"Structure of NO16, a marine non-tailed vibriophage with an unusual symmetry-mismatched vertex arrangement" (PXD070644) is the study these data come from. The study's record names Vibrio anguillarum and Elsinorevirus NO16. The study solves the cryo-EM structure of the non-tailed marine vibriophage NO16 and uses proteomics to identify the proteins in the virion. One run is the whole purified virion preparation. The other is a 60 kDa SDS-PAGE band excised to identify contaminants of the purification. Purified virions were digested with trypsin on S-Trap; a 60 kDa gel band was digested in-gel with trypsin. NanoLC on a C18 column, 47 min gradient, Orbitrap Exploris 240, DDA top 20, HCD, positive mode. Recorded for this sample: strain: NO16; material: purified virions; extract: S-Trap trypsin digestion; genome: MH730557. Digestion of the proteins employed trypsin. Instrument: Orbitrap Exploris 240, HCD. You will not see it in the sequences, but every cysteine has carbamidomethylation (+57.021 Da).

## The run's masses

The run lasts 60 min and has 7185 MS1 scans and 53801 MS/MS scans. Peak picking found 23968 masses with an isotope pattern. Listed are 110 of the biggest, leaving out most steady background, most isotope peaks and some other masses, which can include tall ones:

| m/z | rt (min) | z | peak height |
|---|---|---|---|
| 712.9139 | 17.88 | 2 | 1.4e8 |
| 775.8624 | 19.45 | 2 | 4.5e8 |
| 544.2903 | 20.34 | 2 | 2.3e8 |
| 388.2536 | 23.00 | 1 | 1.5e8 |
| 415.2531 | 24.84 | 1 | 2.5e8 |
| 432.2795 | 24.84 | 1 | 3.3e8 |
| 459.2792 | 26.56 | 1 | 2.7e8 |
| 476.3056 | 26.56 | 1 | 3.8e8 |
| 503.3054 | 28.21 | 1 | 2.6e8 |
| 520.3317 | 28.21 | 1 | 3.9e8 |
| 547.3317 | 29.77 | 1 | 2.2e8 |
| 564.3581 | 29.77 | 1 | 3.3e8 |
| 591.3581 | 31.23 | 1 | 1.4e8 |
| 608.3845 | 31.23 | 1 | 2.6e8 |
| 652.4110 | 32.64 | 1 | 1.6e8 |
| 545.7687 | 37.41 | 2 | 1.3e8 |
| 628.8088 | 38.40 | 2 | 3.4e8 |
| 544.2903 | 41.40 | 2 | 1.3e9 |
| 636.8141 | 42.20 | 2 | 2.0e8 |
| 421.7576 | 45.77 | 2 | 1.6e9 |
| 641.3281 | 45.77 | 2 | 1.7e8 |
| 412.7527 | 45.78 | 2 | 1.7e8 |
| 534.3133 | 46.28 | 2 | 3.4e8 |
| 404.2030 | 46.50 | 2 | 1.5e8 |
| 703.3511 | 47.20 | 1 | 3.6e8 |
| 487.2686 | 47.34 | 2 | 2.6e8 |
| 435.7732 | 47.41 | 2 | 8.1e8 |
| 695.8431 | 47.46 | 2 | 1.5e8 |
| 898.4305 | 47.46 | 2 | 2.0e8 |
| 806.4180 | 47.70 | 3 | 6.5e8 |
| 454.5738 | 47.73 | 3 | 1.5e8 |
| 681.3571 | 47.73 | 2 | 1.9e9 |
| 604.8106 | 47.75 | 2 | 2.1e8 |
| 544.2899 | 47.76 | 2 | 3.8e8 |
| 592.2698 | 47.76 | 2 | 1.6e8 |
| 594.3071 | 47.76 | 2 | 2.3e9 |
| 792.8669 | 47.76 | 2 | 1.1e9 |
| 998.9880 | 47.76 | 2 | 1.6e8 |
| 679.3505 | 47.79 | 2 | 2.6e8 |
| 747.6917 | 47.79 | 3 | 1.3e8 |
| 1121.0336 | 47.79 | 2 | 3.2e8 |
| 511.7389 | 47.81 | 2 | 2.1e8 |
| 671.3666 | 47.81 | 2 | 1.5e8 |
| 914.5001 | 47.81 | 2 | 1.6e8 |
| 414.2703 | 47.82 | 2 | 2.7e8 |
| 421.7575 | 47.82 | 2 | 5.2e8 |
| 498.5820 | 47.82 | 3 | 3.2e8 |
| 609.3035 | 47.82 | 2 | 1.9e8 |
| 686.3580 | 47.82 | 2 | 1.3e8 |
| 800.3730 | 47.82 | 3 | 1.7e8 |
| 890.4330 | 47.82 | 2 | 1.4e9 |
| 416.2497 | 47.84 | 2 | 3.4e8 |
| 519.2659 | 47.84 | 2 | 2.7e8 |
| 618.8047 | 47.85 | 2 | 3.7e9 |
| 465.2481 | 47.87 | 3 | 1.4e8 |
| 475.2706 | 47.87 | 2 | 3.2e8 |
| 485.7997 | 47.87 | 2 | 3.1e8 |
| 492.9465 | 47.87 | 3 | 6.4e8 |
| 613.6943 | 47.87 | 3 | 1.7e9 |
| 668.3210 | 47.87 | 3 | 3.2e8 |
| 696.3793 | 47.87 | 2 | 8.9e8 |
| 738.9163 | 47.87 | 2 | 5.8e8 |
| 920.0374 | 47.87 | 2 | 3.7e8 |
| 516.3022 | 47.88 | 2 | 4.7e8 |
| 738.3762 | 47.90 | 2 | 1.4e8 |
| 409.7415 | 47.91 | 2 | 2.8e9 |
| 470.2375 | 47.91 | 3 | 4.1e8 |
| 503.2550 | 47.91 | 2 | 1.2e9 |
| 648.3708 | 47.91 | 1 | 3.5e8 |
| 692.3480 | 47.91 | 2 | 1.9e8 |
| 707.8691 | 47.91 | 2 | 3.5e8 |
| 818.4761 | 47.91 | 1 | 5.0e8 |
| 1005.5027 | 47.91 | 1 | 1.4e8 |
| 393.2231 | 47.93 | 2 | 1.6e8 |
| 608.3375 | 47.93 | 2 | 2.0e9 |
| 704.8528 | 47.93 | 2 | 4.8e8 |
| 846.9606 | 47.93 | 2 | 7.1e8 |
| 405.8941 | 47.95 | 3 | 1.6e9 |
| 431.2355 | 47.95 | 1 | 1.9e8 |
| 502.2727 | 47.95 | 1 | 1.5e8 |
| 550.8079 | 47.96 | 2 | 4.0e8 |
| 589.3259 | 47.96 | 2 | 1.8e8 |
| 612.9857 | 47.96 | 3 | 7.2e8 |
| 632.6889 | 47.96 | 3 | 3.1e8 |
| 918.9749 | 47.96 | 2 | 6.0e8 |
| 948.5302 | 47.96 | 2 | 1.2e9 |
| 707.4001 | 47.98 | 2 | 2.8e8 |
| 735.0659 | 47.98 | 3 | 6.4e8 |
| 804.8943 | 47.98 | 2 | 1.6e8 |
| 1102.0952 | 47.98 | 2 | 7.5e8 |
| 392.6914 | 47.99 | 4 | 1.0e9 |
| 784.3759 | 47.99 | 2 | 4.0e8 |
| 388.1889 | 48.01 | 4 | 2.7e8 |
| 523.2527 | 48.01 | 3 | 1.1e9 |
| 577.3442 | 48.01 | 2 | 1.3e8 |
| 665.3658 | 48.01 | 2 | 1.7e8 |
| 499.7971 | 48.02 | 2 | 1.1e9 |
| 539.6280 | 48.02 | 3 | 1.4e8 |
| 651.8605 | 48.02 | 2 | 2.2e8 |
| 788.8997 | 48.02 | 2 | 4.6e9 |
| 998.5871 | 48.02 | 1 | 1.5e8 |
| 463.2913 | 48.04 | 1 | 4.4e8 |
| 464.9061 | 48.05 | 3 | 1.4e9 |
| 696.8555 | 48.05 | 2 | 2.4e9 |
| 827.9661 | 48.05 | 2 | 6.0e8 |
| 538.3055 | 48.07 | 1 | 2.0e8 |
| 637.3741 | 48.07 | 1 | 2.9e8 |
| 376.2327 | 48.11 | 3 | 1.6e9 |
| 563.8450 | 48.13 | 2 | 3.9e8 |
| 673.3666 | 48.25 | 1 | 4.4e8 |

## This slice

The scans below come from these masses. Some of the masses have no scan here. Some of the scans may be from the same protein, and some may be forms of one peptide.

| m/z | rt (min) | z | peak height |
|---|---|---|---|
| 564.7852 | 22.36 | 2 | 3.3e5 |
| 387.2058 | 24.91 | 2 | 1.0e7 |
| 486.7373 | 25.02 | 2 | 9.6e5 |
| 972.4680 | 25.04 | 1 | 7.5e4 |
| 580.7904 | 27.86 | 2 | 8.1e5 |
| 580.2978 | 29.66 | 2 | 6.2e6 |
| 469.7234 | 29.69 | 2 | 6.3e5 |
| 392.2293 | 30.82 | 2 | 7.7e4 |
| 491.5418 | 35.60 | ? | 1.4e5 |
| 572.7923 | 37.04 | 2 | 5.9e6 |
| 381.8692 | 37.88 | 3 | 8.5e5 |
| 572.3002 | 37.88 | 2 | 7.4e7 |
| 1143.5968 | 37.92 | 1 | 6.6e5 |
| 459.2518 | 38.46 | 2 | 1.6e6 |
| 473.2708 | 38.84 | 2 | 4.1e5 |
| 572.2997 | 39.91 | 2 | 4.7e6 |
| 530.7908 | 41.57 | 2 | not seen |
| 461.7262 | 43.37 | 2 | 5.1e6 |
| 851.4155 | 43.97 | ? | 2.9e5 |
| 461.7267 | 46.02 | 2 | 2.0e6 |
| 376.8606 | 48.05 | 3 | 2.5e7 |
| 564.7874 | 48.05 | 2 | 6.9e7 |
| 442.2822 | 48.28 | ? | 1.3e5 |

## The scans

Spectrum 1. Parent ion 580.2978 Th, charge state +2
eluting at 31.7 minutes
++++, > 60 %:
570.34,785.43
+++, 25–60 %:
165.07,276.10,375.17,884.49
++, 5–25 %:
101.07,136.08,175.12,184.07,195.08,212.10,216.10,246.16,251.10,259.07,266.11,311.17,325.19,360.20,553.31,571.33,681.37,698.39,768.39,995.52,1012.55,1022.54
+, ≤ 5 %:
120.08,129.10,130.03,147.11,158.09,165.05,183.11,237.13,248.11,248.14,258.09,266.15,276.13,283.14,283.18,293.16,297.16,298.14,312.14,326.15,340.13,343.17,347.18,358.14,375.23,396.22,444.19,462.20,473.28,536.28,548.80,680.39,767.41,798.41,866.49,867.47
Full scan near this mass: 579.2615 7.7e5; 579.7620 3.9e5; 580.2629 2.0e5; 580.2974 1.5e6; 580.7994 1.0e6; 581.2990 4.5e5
Shortlist:
1) M[Oxidation]QVSQPLNAR, high
Source protein: Uncharacterized protein (EAY07_15810, A0AAW4ALW3)
Peak labels: imm Q (101.07), y1-NH3 (158.09), y1 (175.12), b2-CH4SO (212.10), SQ internal (216.10), y2 (246.16), a2 (248.11), b2-H2O (258.09), b2-NH3 (259.07), b2 (276.10), b3-CH4SO (311.17), y3-NH3 (343.17), a3 (347.18), b3-NH3 (358.14), y3 (360.20), b3 (375.17), PLNA internal (396.22), b4-H2O (444.19), b4 (462.20), y4 (473.28), y5-NH3 (553.31), y5 (570.34), y6-NH3 (681.37), y6 (698.39), y7-H2O (767.41), y7-NH3 (768.39), y7 (785.43), y8-H2O (866.49), y8-NH3 (867.47), y8 (884.49), y9-NH3 (995.52), y9 (1012.55)

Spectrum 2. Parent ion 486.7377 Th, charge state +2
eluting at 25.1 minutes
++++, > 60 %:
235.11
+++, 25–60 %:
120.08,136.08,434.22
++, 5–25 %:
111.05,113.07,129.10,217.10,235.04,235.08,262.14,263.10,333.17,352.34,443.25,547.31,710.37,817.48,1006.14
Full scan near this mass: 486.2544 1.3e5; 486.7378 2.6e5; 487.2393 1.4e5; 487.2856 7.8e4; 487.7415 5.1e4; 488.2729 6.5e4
Shortlist:
1) DFYLTADK, high
Source protein: Uncharacterized protein (EAY07_15810, A0AAW4ALW3)
Peak labels: imm F (120.08), y1-H2O (129.10), imm Y (136.08), a2 (235.11), y2 (262.14), b2 (263.10), y3 (333.17), y4 (434.22), y5 (547.31), y6 (710.37)

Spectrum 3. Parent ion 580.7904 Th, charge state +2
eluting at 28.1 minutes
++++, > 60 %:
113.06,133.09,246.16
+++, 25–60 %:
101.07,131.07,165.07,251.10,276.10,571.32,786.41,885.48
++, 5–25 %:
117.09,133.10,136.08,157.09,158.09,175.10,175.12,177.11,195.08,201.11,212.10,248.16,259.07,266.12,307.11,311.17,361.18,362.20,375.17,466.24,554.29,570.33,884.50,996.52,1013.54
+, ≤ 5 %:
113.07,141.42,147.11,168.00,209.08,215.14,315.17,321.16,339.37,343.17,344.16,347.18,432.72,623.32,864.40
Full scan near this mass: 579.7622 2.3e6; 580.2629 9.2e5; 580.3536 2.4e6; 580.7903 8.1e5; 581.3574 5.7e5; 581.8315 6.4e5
Relative to scan 1, the neutral mass is about 0.99 Da heavier. The peaks in common include scan 1's b2, b3, y1 and y2. Shifted by that mass: scan 1's y3 to 361.18, y5 to 571.32, y7 to 786.41, y8 to 885.48, y9 to 1013.54.
Shortlist:
1) M[Oxidation]QVSQPLN[Deamidated]AR, high
Source protein: Uncharacterized protein (EAY07_15810, A0AAW4ALW3)
Peak labels: imm Q (101.07), y1-NH3 (158.09), y1 (175.12), b2-CH4SO (212.10), y2 (246.16), b2-NH3 (259.07), b2 (276.10), b3-CH4SO (311.17), a3 (347.18), y3 (361.18), b3 (375.17), y5-NH3 (554.29), y5 (571.32), b6-CH4SO (623.32), y7 (786.41), y8 (885.48), y9-NH3 (996.52), y9 (1013.54)

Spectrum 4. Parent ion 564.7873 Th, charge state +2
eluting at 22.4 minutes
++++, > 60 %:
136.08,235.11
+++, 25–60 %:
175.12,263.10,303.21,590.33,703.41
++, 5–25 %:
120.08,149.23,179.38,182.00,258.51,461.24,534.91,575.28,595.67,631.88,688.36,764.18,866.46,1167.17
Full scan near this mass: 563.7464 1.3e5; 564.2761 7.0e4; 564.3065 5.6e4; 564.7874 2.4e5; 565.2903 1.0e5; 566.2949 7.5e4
Relative to scan 2, this peptide measures about 156.10 Da heavier. Recurring here: that scan's b2. Moved by the same mass: scan 2's y4 to 590.33 (y5 here), y5 to 703.41 (y6 here).
Shortlist:
1) DFYLTADKR, high
Source protein: Uncharacterized protein (EAY07_15810, A0AAW4ALW3)
Peak labels: imm F (120.08), imm Y (136.08), y1 (175.12), a2 (235.11), b2 (263.10), y2 (303.21), y5 (590.33), y6 (703.41)

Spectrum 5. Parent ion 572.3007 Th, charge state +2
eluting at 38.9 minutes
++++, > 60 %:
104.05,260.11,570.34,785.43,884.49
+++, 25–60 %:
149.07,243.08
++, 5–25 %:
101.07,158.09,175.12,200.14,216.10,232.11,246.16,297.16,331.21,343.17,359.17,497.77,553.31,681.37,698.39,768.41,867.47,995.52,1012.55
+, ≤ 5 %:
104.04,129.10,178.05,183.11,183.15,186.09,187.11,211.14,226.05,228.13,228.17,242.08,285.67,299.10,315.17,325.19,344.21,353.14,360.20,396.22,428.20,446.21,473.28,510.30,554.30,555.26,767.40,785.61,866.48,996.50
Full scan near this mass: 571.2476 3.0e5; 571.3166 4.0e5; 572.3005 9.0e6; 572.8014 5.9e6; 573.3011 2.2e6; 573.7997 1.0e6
Relative to scan 1, this peptide measures about 15.99 Da lighter. Recurring here: scan 1's y2, y3, y4, y5, y6, y7, y8 and y9. Shifted by that mass: scan 1's b2 to 260.11, b3 to 359.17, b4 to 446.21.
Shortlist:
1) MQVSQPLNAR, high
Source protein: Uncharacterized protein (EAY07_15810, A0AAW4ALW3)
Peak labels: imm Q (101.07), imm M (104.05), y1-NH3 (158.09), y1 (175.12), PL-CO internal (183.15), NA internal (186.09), VS internal (187.11), QV-CO internal (200.14), PL internal (211.14), SQ internal (216.10), QV internal (228.13), a2 (232.11), b2-NH3 (243.08), y2 (246.16), b2 (260.11), y5 2+ (285.67), QVS-H2O internal (297.16), QVS internal (315.17), PLN internal (325.19), y3-NH3 (343.17), b3 (359.17), y3 (360.20), PLNA internal (396.22), b4-H2O (428.20), b4 (446.21), y4 (473.28), y9-H2O 2+ (497.77), y5-NH3 (553.31), y5 (570.34), y6-NH3 (681.37), y6 (698.39), y7-NH3 (768.41), y7 (785.43), y8-H2O (866.48), y8-NH3 (867.47), y8 (884.49), y9-NH3 (995.52), y9 (1012.55)

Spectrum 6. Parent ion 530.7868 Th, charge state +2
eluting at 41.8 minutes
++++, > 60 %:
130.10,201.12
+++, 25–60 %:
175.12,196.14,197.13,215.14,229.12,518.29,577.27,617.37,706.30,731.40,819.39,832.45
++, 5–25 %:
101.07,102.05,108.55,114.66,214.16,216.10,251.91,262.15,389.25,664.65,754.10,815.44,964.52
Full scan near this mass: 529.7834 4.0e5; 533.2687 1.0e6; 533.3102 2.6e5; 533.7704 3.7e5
Shortlist:
1) DLTNVEITR, high
Source protein: Uncharacterized protein (EAY07_15810, A0AAW4ALW3)
Peak labels: imm E (102.05), y1 (175.12), LT-H2O internal (197.13), a2 (201.12), LT internal (215.14), TN internal (216.10), b2 (229.12), y3 (389.25), y4 (518.29), y5 (617.37), y6 (731.40), y7 (832.45)

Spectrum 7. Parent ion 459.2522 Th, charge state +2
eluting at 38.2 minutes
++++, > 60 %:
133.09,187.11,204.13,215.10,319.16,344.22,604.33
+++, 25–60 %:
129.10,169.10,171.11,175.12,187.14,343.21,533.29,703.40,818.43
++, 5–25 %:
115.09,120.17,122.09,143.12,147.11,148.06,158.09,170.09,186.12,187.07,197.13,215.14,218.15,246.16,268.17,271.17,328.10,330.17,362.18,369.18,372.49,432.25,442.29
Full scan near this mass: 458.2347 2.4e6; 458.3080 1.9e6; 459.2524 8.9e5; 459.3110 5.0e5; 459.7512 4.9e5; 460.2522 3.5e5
Shortlist:
1) VDVATLDGK, high
Source protein: Beta family protein (EAY07_08800, A0A1Y0NYR3)
Peak labels: y1-H2O (129.10), VA-CO internal (143.12), y1 (147.11), VA internal (171.11), y2-H2O (186.12), a2 (187.11), TL-CO internal (187.14), y2 (204.13), b2 (215.10), TL internal (215.14), y3 (319.16), y4 (432.25), y5 (533.29), y6 (604.33), y7 (703.40), y8 (818.43)

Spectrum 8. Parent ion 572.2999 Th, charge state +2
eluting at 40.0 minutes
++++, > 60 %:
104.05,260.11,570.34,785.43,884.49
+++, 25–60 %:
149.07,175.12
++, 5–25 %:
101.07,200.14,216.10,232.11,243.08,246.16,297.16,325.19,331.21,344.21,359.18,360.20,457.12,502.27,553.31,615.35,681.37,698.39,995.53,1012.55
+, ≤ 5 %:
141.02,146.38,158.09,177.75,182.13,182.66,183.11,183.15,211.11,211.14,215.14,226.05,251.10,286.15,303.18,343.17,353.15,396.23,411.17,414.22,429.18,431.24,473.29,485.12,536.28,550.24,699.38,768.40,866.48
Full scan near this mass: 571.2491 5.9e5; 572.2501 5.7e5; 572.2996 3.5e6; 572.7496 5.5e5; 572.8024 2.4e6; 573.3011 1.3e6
Same precursor as scan 5. The peaks in common include scan 5's y1, y2, y3, y5, y6, y7, y8 and y9.
Shortlist:
1) MQVSQPLNAR, high
Source protein: Uncharacterized protein (EAY07_15810, A0AAW4ALW3)
Peak labels: imm Q (101.07), imm M (104.05), y1-NH3 (158.09), y1 (175.12), PL-CO internal (183.15), PL internal (211.14), SQ internal (216.10), a2 (232.11), b2-NH3 (243.08), y2 (246.16), b2 (260.11), PLN internal (325.19), y3-NH3 (343.17), b3 (359.18), y3 (360.20), PLNA internal (396.23), b4-NH3 (429.18), y5-NH3 (553.31), y5 (570.34), y6-NH3 (681.37), y6 (698.39), y7-NH3 (768.40), y7 (785.43), y8-H2O (866.48), y8 (884.49), y9-NH3 (995.53), y9 (1012.55)

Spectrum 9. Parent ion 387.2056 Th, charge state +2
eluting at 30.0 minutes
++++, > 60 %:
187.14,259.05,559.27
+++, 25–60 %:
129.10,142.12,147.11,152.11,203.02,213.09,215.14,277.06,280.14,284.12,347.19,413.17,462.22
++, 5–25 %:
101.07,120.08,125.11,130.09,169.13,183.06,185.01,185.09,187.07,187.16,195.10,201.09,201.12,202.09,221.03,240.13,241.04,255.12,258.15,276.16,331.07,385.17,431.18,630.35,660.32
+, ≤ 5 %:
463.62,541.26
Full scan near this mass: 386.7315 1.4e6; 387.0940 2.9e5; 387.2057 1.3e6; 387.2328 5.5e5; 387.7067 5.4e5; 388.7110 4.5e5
Shortlist:
1) LTPDAEK, high
Source protein: Uncharacterized protein (EAY07_15810, A0AAW4ALW3)
Peak labels: y1-H2O (129.10), y1-NH3 (130.09), y1 (147.11), PD-CO internal (185.09), DA internal (187.07), a2 (187.14), AE internal (201.09), PD internal (213.09), b2 (215.14), y2-H2O (258.15), y2 (276.16), y5 2+ (280.14), PDA internal (284.12), y3 (347.19), TPDA internal (385.17), PDAE internal (413.17), y4 (462.22), y5-H2O (541.26), y5 (559.27), y6 (660.32)

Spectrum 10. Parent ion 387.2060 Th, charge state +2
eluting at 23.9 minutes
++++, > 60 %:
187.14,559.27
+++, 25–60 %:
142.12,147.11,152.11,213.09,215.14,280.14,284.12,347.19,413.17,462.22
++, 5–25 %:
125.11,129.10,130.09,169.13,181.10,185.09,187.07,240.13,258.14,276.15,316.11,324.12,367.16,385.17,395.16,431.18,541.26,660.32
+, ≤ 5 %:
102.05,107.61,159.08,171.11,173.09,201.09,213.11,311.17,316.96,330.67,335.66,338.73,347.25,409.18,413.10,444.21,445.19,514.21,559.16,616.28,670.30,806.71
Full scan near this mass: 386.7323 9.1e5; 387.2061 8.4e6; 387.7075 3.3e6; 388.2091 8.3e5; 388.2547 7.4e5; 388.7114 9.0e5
The same precursor as scan 9, but 6 min earlier. Recurring here: that scan's b2, y1, y2, y3, y4, y5, y5 2+ and y6.
Shortlist:
1) LTPDAEK, high
Source protein: Uncharacterized protein (EAY07_15810, A0AAW4ALW3)
Peak labels: imm E (102.05), y1-H2O (129.10), y1-NH3 (130.09), y1 (147.11), DA-CO internal (159.08), AE-CO internal (173.09), PD-CO internal (185.09), DA internal (187.07), a2 (187.14), AE internal (201.09), PD internal (213.09), b2 (215.14), y2-H2O (258.14), y2 (276.15), y5 2+ (280.14), PDA internal (284.12), DAE internal (316.11), y6 2+ (330.67), y3 (347.19), TPDA internal (385.17), PDAE internal (413.17), y4-H2O (444.21), y4-NH3 (445.19), y4 (462.22), y5-H2O (541.26), y5 (559.27), y6 (660.32)

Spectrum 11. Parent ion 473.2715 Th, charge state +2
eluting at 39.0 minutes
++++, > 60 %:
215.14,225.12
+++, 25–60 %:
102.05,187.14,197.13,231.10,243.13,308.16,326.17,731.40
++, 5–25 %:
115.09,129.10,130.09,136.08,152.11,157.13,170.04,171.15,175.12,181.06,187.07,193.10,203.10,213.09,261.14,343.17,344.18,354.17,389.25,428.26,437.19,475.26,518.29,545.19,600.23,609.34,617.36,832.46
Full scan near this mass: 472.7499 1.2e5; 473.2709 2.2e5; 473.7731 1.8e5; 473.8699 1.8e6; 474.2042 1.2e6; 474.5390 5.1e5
Compared with scan 6, the neutral mass is about 115.03 Da lighter. Shared peaks include that scan's y1, y3, y4, y5, y6 and y7.
Shortlist:
1) LTNVEITR, high
Source protein: Uncharacterized protein (EAY07_15810, A0AAW4ALW3)
Peak labels: imm E (102.05), y1 (175.12), a2 (187.14), b2-H2O (197.13), b2 (215.14), EIT-H2O internal (326.17), EIT internal (344.18), y3 (389.25), y4 (518.29), y5 (617.36), y6 (731.40), y7 (832.46)

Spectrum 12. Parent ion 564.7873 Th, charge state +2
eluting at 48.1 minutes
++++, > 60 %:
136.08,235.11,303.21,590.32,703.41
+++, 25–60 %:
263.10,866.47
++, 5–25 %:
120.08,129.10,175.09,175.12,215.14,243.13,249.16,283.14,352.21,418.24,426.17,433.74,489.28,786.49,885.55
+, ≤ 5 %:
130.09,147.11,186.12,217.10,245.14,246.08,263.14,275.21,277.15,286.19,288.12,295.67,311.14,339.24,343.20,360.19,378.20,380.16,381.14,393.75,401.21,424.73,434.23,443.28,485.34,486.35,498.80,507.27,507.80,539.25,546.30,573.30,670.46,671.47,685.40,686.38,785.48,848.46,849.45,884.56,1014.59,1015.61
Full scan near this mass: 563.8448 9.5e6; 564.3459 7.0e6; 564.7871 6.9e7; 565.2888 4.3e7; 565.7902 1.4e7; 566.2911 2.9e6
Same precursor as scan 4, but 26 min later. The peaks in common include that scan's b2, y1, y2, y5 and y6.
Shortlist:
1) DFYLTADKR, high
Source protein: Uncharacterized protein (EAY07_15810, A0AAW4ALW3)
Peak labels: imm F (120.08), imm Y (136.08), y1 (175.12), LT internal (215.14), a2 (235.11), y4 2+ (245.14), YL-CO internal (249.16), b2 (263.10), YL internal (277.15), FY-CO internal (283.14), y2-NH3 (286.19), TAD internal (288.12), y5 2+ (295.67), y2 (303.21), FY internal (311.14), y6-H2O 2+ (343.20), y6 2+ (352.21), YLT-H2O internal (360.19), YLT internal (378.20), y3-NH3 (401.21), y3 (418.24), y7-H2O 2+ (424.73), b3 (426.17), y7 2+ (433.74), y4 (489.28), y8 2+ (507.27), b4 (539.25), y5-NH3 (573.30), y5 (590.32), y6-H2O (685.40), y6-NH3 (686.38), y6 (703.41), y7-H2O (848.46), y7-NH3 (849.45), y7 (866.47)

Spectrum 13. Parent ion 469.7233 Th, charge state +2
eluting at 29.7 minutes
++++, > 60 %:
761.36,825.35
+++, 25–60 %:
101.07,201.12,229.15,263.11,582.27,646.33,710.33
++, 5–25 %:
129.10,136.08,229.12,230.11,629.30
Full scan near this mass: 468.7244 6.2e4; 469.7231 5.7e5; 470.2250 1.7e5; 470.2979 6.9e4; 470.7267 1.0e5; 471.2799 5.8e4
Shortlist:
1) IDQYRPM[Oxidation], high
Source protein: Uncharacterized protein (EAY07_15810, A0AAW4ALW3)
Peak labels: imm Q (101.07), imm Y (136.08), a2 (201.12), b2 (229.12), y2 (263.11), y4 (582.27), y5-CH4SO (646.33), y5 (710.33), y6-CH4SO (761.36), y6 (825.35)

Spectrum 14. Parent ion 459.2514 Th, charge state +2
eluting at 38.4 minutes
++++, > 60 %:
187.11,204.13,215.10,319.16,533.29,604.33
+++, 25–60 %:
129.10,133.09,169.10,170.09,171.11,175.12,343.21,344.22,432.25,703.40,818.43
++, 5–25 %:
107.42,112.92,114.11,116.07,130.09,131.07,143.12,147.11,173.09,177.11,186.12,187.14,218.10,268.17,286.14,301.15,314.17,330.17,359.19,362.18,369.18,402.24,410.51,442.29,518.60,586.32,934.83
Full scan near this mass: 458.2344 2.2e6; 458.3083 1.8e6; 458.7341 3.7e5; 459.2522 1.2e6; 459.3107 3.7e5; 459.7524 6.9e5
The same precursor as scan 7 and at about the same time. Shared peaks include that scan's y1, y2, y3, y4, y5, y6, y7 and y8.
Shortlist:
1) VDVATLDGK, high
Source protein: Beta family protein (EAY07_08800, A0A1Y0NYR3)
Peak labels: y1-H2O (129.10), y1-NH3 (130.09), VA-CO internal (143.12), y1 (147.11), VA internal (171.11), AT internal (173.09), y2-H2O (186.12), a2 (187.11), y2 (204.13), b2 (215.10), DVA internal (286.14), y3-H2O (301.15), b3 (314.17), y3 (319.16), TLD internal (330.17), y4 (432.25), y5 (533.29), y6-H2O (586.32), y6 (604.33), y7 (703.40), y8 (818.43)

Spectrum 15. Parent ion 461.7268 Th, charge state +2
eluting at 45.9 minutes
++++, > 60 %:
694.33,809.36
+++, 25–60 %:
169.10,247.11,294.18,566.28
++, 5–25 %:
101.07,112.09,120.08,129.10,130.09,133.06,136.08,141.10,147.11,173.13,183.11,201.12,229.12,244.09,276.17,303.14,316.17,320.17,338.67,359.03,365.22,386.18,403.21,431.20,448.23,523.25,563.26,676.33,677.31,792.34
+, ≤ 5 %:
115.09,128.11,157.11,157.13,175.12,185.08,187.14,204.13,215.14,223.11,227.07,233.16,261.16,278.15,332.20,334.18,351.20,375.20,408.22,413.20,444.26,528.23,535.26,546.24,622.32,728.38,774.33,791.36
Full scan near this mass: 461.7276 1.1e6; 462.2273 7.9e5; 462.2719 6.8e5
Against scan 13, this peptide measures about 15.99 Da lighter. Recurring here: that scan's b2. Moved by the same mass: that scan's y2 to 247.11, y4 to 566.28, y5 to 694.33, y6 to 809.36.
Shortlist:
1) IDQYRPM, high
Source protein: Uncharacterized protein (EAY07_15810, A0AAW4ALW3)
Peak labels: imm Q (101.07), imm R-NH3 (112.09), imm Y (136.08), a2 (201.12), b2 (229.12), DQ internal (244.09), y2 (247.11), YR internal (320.17), y3-NH3 (386.18), y3 (403.21), QYR internal (448.23), DQYR internal (563.26), y4 (566.28), y5-NH3 (677.31), y5 (694.33), y6-NH3 (792.34), y6 (809.36)

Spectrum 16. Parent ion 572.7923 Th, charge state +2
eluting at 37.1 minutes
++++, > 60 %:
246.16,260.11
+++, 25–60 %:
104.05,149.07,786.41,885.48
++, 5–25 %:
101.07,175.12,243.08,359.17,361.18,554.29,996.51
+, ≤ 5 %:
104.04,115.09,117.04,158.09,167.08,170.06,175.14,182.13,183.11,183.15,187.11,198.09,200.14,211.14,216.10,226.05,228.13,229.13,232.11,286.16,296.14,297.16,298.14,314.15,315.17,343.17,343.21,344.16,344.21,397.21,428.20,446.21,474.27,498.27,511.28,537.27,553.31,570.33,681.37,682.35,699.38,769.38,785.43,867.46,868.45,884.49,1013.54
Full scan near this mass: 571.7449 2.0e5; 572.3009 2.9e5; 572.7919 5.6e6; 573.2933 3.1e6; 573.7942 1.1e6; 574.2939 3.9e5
Relative to scan 5, the neutral mass is about 0.98 Da heavier. Recurring here: scan 5's b2, b3, b4, y1 and y2. Moved by the same mass, divided by the ion's charge: that scan's y3 to 361.18, y4 to 474.27, y5 2+ to 286.16, y6 to 699.38, y7 to 786.41.
Shortlist:
1) MQVSQPLN[Deamidated]AR, high
Source protein: Uncharacterized protein (EAY07_15810, A0AAW4ALW3)
Peak labels: imm Q (101.07), imm M (104.05), y1-NH3 (158.09), y1 (175.12), PL-CO internal (183.15), VS internal (187.11), SQ-H2O internal (198.09), QV-CO internal (200.14), PL internal (211.14), SQ internal (216.10), QV internal (228.13), y2-NH3 (229.13), a2 (232.11), b2-NH3 (243.08), y2 (246.16), b2 (260.11), y5 2+ (286.16), y3-NH3 (344.16), b3 (359.17), y3 (361.18), PLN[Deamidated]A internal (397.21), b4-H2O (428.20), b4 (446.21), y4 (474.27), y9-H2O 2+ (498.27), y5-NH3 (554.29), y6-NH3 (682.35), y6 (699.38), y7-NH3 (769.38), y7 (786.41), y8-H2O (867.46), y8-NH3 (868.45), y8 (885.48), y9-NH3 (996.51), y9 (1013.54)

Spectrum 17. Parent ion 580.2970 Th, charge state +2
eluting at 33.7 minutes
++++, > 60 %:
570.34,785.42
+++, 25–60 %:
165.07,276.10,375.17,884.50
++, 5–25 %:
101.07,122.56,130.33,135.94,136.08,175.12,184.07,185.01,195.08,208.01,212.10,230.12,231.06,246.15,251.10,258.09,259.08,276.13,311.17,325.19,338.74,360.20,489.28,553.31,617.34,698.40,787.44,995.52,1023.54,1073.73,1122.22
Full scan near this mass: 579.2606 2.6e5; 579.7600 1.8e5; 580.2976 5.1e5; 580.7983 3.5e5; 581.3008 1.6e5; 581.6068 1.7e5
Same precursor as scan 1, but 2 min later. Shared peaks include that scan's b3, y1, y2, y3, y5, y6, y7 and y8.
Shortlist:
1) M[Oxidation]QVSQPLNAR, high
Source protein: Uncharacterized protein (EAY07_15810, A0AAW4ALW3)
Peak labels: imm Q (101.07), y1 (175.12), b2-CH4SO (212.10), y2 (246.15), b2-H2O (258.09), b2-NH3 (259.08), b2 (276.10), b3-CH4SO (311.17), y3 (360.20), b3 (375.17), y5-NH3 (553.31), y5 (570.34), y6 (698.40), y7 (785.42), y8 (884.50), y9-NH3 (995.52)

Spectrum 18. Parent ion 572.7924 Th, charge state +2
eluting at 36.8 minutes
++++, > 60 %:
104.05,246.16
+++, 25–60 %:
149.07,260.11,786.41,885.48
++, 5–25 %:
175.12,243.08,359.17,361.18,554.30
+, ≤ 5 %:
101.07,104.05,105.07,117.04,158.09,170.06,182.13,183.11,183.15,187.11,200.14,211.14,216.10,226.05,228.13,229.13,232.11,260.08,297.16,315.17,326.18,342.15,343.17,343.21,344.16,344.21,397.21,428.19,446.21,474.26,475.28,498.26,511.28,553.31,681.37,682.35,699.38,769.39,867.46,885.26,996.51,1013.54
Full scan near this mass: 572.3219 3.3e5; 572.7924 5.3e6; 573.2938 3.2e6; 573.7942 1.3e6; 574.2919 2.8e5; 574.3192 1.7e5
The same precursor as scan 16 and at about the same time. The peaks in common include that scan's y1, y2, y3, y4, y6, y7, y8 and y9.
Shortlist:
1) MQVSQPLN[Deamidated]AR, high
Source protein: Uncharacterized protein (EAY07_15810, A0AAW4ALW3)
Peak labels: imm Q (101.07), imm M (104.05), y1-NH3 (158.09), y1 (175.12), PL-CO internal (183.15), VS internal (187.11), QV-CO internal (200.14), PL internal (211.14), SQ internal (216.10), QV internal (228.13), y2-NH3 (229.13), a2 (232.11), b2-NH3 (243.08), y2 (246.16), b2 (260.11), QVS-H2O internal (297.16), QVS internal (315.17), b3-NH3 (342.15), y3-NH3 (344.16), b3 (359.17), y3 (361.18), PLN[Deamidated]A internal (397.21), b4-H2O (428.19), b4 (446.21), y4 (474.26), y9-H2O 2+ (498.26), y5-NH3 (554.30), y6-NH3 (682.35), y6 (699.38), y7-NH3 (769.39), y7 (786.41), y8 (885.48), y9-NH3 (996.51), y9 (1013.54)

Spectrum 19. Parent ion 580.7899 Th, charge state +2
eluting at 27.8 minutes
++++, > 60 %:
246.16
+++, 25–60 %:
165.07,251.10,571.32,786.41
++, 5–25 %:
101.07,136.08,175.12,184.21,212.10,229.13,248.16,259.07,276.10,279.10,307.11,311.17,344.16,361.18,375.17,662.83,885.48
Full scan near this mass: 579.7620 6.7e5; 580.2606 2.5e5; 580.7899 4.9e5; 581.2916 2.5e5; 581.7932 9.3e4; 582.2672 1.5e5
The same precursor as scan 3 and at about the same time. Recurring here: that scan's b2, b3, y1, y2, y3, y5, y7 and y8.
Shortlist:
1) M[Oxidation]QVSQPLN[Deamidated]AR, high
Source protein: Uncharacterized protein (EAY07_15810, A0AAW4ALW3)
Peak labels: imm Q (101.07), y1 (175.12), b2-CH4SO (212.10), y2-NH3 (229.13), y2 (246.16), b2-NH3 (259.07), b2 (276.10), b3-CH4SO (311.17), y3-NH3 (344.16), y3 (361.18), b3 (375.17), y5 (571.32), y7 (786.41), y8 (885.48)

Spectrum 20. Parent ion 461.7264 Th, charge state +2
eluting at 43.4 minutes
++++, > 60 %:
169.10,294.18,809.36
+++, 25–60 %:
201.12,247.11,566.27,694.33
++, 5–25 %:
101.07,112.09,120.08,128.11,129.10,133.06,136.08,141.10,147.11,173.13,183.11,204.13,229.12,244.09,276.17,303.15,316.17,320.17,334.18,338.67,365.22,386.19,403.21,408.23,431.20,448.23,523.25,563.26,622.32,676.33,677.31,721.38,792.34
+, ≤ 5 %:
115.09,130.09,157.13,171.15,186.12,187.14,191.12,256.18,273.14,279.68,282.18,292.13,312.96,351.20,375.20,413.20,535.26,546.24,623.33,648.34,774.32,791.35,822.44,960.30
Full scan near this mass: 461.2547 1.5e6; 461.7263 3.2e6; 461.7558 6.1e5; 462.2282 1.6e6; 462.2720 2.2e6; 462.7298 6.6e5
The same precursor as scan 15, but 2 min earlier. Recurring here: that scan's b2, y2, y3, y4, y5 and y6.
Shortlist:
1) IDQYRPM, high
Source protein: Uncharacterized protein (EAY07_15810, A0AAW4ALW3)
Peak labels: imm Q (101.07), imm R-NH3 (112.09), imm Y (136.08), a2 (201.12), b2 (229.12), y2 (247.11), y3-NH3 (386.19), y3 (403.21), QYR internal (448.23), DQYR internal (563.26), y4 (566.27), a5 (648.34), b5 (676.33), y5-NH3 (677.31), y5 (694.33), y6-H2O (791.35), y6 (809.36)

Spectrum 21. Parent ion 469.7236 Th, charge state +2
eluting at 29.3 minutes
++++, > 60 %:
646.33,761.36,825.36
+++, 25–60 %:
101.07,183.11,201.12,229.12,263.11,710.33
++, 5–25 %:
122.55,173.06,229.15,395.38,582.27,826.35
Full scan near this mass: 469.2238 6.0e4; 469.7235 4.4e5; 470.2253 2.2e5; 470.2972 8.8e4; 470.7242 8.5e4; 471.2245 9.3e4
Same precursor as scan 13 and at about the same time. Shared peaks include scan 13's b2, y2, y4, y5 and y6.
Shortlist:
1) IDQYRPM[Oxidation], high
Source protein: Uncharacterized protein (EAY07_15810, A0AAW4ALW3)
Peak labels: imm Q (101.07), a2 (201.12), b2 (229.12), y2 (263.11), y4 (582.27), y5-CH4SO (646.33), y5 (710.33), y6-CH4SO (761.36), y6 (825.36)

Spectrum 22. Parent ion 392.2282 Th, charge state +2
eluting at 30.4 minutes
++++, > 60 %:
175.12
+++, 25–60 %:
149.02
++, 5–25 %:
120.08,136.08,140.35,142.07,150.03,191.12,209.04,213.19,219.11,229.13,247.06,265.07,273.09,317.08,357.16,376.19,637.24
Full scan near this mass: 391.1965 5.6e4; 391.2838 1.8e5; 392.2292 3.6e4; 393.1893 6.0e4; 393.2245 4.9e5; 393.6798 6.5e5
Shortlist: unassigned

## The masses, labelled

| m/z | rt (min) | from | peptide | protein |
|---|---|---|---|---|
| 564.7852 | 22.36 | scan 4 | DFYLTADKR | Uncharacterized protein (A0AAW4ALW3) |
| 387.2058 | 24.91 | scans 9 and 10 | LTPDAEK | Uncharacterized protein (A0AAW4ALW3) |
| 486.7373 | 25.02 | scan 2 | DFYLTADK | Uncharacterized protein (A0AAW4ALW3) |
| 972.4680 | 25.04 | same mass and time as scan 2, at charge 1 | DFYLTADK | Uncharacterized protein (A0AAW4ALW3) |
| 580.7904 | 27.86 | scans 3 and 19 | M[Oxidation]QVSQPLN[Deamidated]AR | Uncharacterized protein (A0AAW4ALW3) |
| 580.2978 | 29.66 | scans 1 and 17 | M[Oxidation]QVSQPLNAR | Uncharacterized protein (A0AAW4ALW3) |
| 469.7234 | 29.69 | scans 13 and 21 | IDQYRPM[Oxidation] | Uncharacterized protein (A0AAW4ALW3) |
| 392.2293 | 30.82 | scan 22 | no label | - |
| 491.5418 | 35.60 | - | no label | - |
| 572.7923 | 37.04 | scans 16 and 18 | MQVSQPLN[Deamidated]AR | Uncharacterized protein (A0AAW4ALW3) |
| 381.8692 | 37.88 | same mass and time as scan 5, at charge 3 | MQVSQPLNAR | Uncharacterized protein (A0AAW4ALW3) |
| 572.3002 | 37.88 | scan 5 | MQVSQPLNAR | Uncharacterized protein (A0AAW4ALW3) |
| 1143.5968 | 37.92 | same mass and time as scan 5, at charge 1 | MQVSQPLNAR | Uncharacterized protein (A0AAW4ALW3) |
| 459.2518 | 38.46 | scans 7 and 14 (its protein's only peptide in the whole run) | VDVATLDGK | Beta family protein (A0A1Y0NYR3) (rests on one peptide) |
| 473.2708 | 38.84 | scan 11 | LTNVEITR | Uncharacterized protein (A0AAW4ALW3) |
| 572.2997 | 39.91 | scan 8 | MQVSQPLNAR | Uncharacterized protein (A0AAW4ALW3) |
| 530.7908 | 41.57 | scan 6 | DLTNVEITR | Uncharacterized protein (A0AAW4ALW3) |
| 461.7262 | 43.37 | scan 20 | IDQYRPM | Uncharacterized protein (A0AAW4ALW3) |
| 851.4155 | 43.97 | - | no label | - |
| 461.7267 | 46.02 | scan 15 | IDQYRPM | Uncharacterized protein (A0AAW4ALW3) |
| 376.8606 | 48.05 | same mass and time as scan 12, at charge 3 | DFYLTADKR | Uncharacterized protein (A0AAW4ALW3) |
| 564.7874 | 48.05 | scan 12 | DFYLTADKR | Uncharacterized protein (A0AAW4ALW3) |
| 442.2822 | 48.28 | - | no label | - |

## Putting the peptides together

- Scans 1, 2, 3, 4, 5, 6, 8, 9, 10, 11, 12, 13, 15, 16, 17, 18, 19, 20 and 21: 7 peptides of Uncharacterized protein (EAY07_15810, A0AAW4ALW3). These scans cover residues 1-10, 72-87, 92-98 and 116-124 of its 128 residues.